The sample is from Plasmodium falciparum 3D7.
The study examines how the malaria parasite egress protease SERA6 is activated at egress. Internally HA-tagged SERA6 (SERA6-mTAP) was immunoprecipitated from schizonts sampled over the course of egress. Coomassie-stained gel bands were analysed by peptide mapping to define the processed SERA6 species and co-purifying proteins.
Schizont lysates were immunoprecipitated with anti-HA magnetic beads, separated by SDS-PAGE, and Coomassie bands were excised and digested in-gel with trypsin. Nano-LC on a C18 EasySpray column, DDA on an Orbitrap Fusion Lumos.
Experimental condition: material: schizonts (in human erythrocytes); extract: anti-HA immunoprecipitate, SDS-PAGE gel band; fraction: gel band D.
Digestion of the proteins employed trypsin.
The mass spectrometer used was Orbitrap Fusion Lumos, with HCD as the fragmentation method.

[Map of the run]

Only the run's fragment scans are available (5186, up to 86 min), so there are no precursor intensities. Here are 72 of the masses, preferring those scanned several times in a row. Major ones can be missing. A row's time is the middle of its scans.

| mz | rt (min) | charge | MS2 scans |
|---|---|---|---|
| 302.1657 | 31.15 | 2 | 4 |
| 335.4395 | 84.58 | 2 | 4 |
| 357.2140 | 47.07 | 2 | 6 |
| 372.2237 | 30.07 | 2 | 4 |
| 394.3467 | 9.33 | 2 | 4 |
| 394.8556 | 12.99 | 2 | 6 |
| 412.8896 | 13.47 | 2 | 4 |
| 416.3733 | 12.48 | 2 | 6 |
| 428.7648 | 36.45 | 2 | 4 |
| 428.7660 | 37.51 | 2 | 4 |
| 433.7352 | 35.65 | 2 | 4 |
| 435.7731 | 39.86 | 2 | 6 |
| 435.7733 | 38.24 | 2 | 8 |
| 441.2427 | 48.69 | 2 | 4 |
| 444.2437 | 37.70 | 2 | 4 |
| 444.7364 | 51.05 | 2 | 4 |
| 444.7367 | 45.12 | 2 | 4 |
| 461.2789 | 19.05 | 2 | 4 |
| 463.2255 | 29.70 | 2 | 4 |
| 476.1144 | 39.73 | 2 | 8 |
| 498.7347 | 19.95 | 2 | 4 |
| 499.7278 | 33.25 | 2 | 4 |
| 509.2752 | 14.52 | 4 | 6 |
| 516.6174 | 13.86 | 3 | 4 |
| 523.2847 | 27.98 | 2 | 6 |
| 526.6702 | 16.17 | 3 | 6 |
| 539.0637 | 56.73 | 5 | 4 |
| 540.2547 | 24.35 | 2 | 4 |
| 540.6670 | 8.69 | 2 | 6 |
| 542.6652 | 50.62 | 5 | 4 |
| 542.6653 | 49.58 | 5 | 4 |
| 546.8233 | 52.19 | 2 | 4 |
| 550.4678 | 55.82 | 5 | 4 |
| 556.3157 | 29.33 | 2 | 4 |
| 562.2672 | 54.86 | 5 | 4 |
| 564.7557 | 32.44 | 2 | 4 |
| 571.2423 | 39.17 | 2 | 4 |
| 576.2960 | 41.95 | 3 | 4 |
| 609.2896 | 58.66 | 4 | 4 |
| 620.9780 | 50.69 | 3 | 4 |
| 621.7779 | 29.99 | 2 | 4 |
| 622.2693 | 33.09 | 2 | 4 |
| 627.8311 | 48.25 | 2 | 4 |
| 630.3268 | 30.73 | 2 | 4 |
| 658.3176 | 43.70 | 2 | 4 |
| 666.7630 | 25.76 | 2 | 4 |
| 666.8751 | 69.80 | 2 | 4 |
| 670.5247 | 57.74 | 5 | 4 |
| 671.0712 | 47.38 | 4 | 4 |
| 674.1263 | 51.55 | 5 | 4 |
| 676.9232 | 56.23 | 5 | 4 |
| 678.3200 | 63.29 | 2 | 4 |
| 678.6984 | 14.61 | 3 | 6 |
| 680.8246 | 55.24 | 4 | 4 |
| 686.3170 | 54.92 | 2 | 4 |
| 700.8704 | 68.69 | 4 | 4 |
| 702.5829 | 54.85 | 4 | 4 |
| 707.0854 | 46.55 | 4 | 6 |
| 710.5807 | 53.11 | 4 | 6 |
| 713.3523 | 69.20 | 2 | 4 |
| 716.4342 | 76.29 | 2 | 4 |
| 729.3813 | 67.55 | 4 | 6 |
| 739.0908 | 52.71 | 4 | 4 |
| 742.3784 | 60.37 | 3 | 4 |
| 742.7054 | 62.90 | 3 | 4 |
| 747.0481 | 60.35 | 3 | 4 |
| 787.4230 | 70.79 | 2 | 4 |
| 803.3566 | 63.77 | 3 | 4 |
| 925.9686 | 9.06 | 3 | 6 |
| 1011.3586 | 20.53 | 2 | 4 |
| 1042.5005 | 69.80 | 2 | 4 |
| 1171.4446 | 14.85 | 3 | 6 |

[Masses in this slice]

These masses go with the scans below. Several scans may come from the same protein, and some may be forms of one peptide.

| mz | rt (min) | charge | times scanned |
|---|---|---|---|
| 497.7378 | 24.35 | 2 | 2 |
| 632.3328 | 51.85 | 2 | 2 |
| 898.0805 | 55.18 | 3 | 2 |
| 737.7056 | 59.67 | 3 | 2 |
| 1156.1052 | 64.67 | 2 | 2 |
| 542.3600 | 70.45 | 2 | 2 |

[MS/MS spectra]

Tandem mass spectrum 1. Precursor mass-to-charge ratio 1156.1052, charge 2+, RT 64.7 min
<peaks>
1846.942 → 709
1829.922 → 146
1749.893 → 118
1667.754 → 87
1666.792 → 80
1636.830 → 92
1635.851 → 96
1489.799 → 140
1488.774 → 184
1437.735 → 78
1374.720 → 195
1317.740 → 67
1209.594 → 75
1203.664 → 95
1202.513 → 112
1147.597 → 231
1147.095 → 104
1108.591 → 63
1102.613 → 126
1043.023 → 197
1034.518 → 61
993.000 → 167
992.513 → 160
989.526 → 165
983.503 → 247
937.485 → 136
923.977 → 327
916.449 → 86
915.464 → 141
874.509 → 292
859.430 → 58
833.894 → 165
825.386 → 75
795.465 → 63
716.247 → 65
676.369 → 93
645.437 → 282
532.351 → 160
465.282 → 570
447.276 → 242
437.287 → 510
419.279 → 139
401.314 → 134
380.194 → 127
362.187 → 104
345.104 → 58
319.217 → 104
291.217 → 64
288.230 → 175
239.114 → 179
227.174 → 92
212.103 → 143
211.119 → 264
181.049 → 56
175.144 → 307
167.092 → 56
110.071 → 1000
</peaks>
Matched peaks: no ion series assigned
Proposed peptides: no peptide assigned

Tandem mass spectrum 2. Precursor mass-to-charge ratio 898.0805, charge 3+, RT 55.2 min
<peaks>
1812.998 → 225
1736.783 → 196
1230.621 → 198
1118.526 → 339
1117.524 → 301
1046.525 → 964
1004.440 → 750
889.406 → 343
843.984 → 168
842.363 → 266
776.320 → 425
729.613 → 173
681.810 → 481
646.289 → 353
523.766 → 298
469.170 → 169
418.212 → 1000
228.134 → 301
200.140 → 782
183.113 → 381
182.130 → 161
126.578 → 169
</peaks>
Matched peaks: 418.212 [y3 +PC(+71.04)K], 776.320 [y6 +DNE], 889.406 [y7 +L], 1004.440 [y8 +D], 1117.524 [y9 +L], 1230.621 [y10 +L], 228.134 [b2 +QV], 842.363 [b8-NH3], 200.140 [a2], 1118.526 [y9 M+1]
Proposed peptides:
1) QVSADDKDVSNSSELLDLDNEPC(+71.04)K - tentative, 40%

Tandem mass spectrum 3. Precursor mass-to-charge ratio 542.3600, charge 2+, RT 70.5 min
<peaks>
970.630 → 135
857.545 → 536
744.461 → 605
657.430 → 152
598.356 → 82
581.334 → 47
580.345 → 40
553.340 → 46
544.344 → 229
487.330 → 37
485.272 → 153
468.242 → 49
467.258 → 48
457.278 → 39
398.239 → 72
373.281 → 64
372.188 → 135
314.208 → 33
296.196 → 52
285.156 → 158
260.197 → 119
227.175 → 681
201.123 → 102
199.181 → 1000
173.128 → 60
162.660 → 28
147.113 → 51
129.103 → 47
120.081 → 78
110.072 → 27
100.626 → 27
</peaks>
Matched peaks: 147.113 [y1 +K], 260.197 [y2 +L], 373.281 [y3 +I], 544.344 [y5 +GN], 657.430 [y6 +I], 744.461 [y7 +S], 857.545 [y8 +I], 970.630 [y9 +L], 227.175 [b2 +IL], 129.103 [y1-H2O], 199.181 [a2], 173.128 [internal IS-CO], 201.123 [internal IS], 285.156 [internal IGN], 296.196 [internal LIS-H2O], 314.208 [internal LIS], 372.188 [internal SIGN], 398.239 [internal IGNI]
Proposed peptides:
1) ILISIGNILK - confident, 99%

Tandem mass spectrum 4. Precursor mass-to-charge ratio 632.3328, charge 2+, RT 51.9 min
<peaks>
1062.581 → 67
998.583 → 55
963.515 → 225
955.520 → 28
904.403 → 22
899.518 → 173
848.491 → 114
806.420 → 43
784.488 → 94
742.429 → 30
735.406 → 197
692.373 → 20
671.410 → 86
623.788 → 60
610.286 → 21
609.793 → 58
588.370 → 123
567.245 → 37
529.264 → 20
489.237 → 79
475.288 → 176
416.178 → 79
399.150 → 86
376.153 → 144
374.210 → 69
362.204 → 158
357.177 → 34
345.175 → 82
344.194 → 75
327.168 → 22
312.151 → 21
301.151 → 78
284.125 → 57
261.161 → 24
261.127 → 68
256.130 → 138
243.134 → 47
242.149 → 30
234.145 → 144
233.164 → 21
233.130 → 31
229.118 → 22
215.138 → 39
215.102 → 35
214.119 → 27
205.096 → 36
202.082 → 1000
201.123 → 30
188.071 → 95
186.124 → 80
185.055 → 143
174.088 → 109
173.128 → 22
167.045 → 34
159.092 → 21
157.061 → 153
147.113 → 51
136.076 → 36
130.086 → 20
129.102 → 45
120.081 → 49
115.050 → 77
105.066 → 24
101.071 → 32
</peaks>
Matched peaks: 147.113 [y1 +K], 234.145 [y2 +S], 362.204 [y3 +Q], 475.288 [y4 +L], 588.370 [y5 +I], 735.406 [y6 +M(+15.99)], 848.491 [y7 +I], 963.515 [y8 +D], 1062.581 [y9 +V], 202.082 [b2 +SN], 301.151 [b3 +V], 416.178 [b4 +D], 529.264 [b5 +I], 129.102 [y1-H2O], 130.086 [y1-NH3], 344.194 [y3-H2O], 345.175 [y3-NH3], 671.410 [y6-CH4SO], 784.488 [y7-CH4SO], 899.518 [y8-CH4SO], 998.583 [y9-CH4SO], 185.055 [b2-NH3], 284.125 [b3-NH3], 399.150 [b4-NH3], 174.088 [a2], 186.124 [internal NV-CO], 201.123 [internal DI-CO], 214.119 [internal NV], 215.102 [internal VD], 229.118 [internal DI], 233.130 [internal IM(+15.99)-CO], 242.149 [internal LQ], 261.127 [internal IM(+15.99)], 374.210 [internal IM(+15.99)I], 376.153 [internal DIM(+15.99)], 489.237 [internal DIM(+15.99)I], 101.071 [imm Q]
Proposed peptides:
1) SNVDIM(+15.99)ILQSK - confident, 99%

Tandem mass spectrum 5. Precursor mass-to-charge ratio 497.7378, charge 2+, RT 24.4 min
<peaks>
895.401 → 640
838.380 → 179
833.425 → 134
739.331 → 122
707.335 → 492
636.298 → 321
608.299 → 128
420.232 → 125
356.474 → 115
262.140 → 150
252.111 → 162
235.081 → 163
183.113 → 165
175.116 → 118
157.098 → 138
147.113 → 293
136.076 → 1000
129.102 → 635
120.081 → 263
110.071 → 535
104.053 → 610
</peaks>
Matched peaks: 147.113 [y1 +K], 420.232 [y3 +C(+71.04)V], 636.298 [y5 +SE], 707.335 [y6 +A], 838.380 [y7 +M], 895.401 [y8 +G], 157.098 [b2 +VG], 129.102 [a2], 104.053 [imm M]
Proposed peptides:
1) VGMASEC(+71.04)VK - leaning, 75%

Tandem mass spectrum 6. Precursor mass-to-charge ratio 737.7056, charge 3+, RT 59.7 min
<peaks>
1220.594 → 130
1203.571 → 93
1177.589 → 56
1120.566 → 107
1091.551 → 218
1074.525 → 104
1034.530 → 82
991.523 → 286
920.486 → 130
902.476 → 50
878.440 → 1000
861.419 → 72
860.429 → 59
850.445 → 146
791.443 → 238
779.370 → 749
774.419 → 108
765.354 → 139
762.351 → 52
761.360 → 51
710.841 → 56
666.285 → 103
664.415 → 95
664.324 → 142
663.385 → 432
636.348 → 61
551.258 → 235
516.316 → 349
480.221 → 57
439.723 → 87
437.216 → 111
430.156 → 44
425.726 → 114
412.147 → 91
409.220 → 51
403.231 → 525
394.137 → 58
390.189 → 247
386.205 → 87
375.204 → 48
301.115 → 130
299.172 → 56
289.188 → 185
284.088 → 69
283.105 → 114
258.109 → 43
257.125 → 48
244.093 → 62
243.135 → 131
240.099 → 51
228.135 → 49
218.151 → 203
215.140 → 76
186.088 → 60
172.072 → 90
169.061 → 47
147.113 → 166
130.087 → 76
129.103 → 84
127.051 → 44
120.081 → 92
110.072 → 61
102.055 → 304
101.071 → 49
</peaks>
Matched peaks: 147.113 [y1 +K], 218.151 [y2 +A], 289.188 [y3 +A], 403.231 [y4 +N], 516.316 [y5 +I], 663.385 [y6 +F], 791.443 [y7 +Q], 920.486 [y8 +E], 1034.530 [y9 +N], 1091.551 [y10 +G], 1220.594 [y11 +E], 437.216 [b4], 551.258 [b5 +N], 779.370 [b7 +ID], 390.189 [b7++], 878.440 [b8 +V], 439.723 [b8++], 991.523 [b9 +L], 1120.566 [b10 +E], 1177.589 [b11 +G], 710.841 [b13++ +NE], 129.103 [y1-H2O], 130.087 [y1-NH3], 386.205 [y4-NH3], 774.419 [y7-NH3], 902.476 [y8-H2O], 1074.525 [y10-NH3], 1203.571 [y11-NH3], 761.360 [b7-H2O], 762.351 [b7-NH3], 860.429 [b8-H2O], 861.419 [b8-NH3], 409.220 [a4], 850.445 [a8], 172.072 [internal GN], 186.088 [internal NA], 215.140 [internal LE-CO], 228.135 [internal NI], 240.099 [internal EQ-H2O], 243.135 [internal LE], 244.093 [internal NE], 257.125 [internal NAA], 258.109 [internal EQ], 283.105 [internal EGN-H2O], 299.172 [internal INA], 301.115 [internal EGN], 375.204 [internal FIN], 430.156 [internal EGNE], 480.221 [internal HNID], 101.071 [imm Q], 102.055 [imm E], 110.072 [imm H], 120.081 [imm F]
Proposed peptides:
1) LGEHNIDVLEGNEQFINAAK - confident, 99%

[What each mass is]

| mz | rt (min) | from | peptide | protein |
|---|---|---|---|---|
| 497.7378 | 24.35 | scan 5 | VGMASEC(+71.04)VK (uncertain) | Exported lipase 2 (Q8IK20), if the peptide is right |
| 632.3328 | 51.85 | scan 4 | SNVDIM(+15.99)ILQSK | Exported lipase 2 (Q8IK20) |
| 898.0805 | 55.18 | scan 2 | QVSADDKDVSNSSELLDLDNEPC(+71.04)K (only a guess) | Exported lipase 2 (Q8IK20), if the peptide is right |
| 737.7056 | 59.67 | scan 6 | LGEHNIDVLEGNEQFINAAK | Trypsin (P00761) of Sus scrofa, a contaminant |
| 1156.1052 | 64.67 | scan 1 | unknown | - |
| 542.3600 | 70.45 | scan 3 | ILISIGNILK | Exported lipase 2 (Q8IK20) |

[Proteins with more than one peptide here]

- Scans 3 and 4: 2 peptides of Exported lipase 2 (PF3D7_1001600, Q8IK20). These scans cover residues 510-519 and 581-591 of its 763 residues. Scans 2 and 5 may belong here too.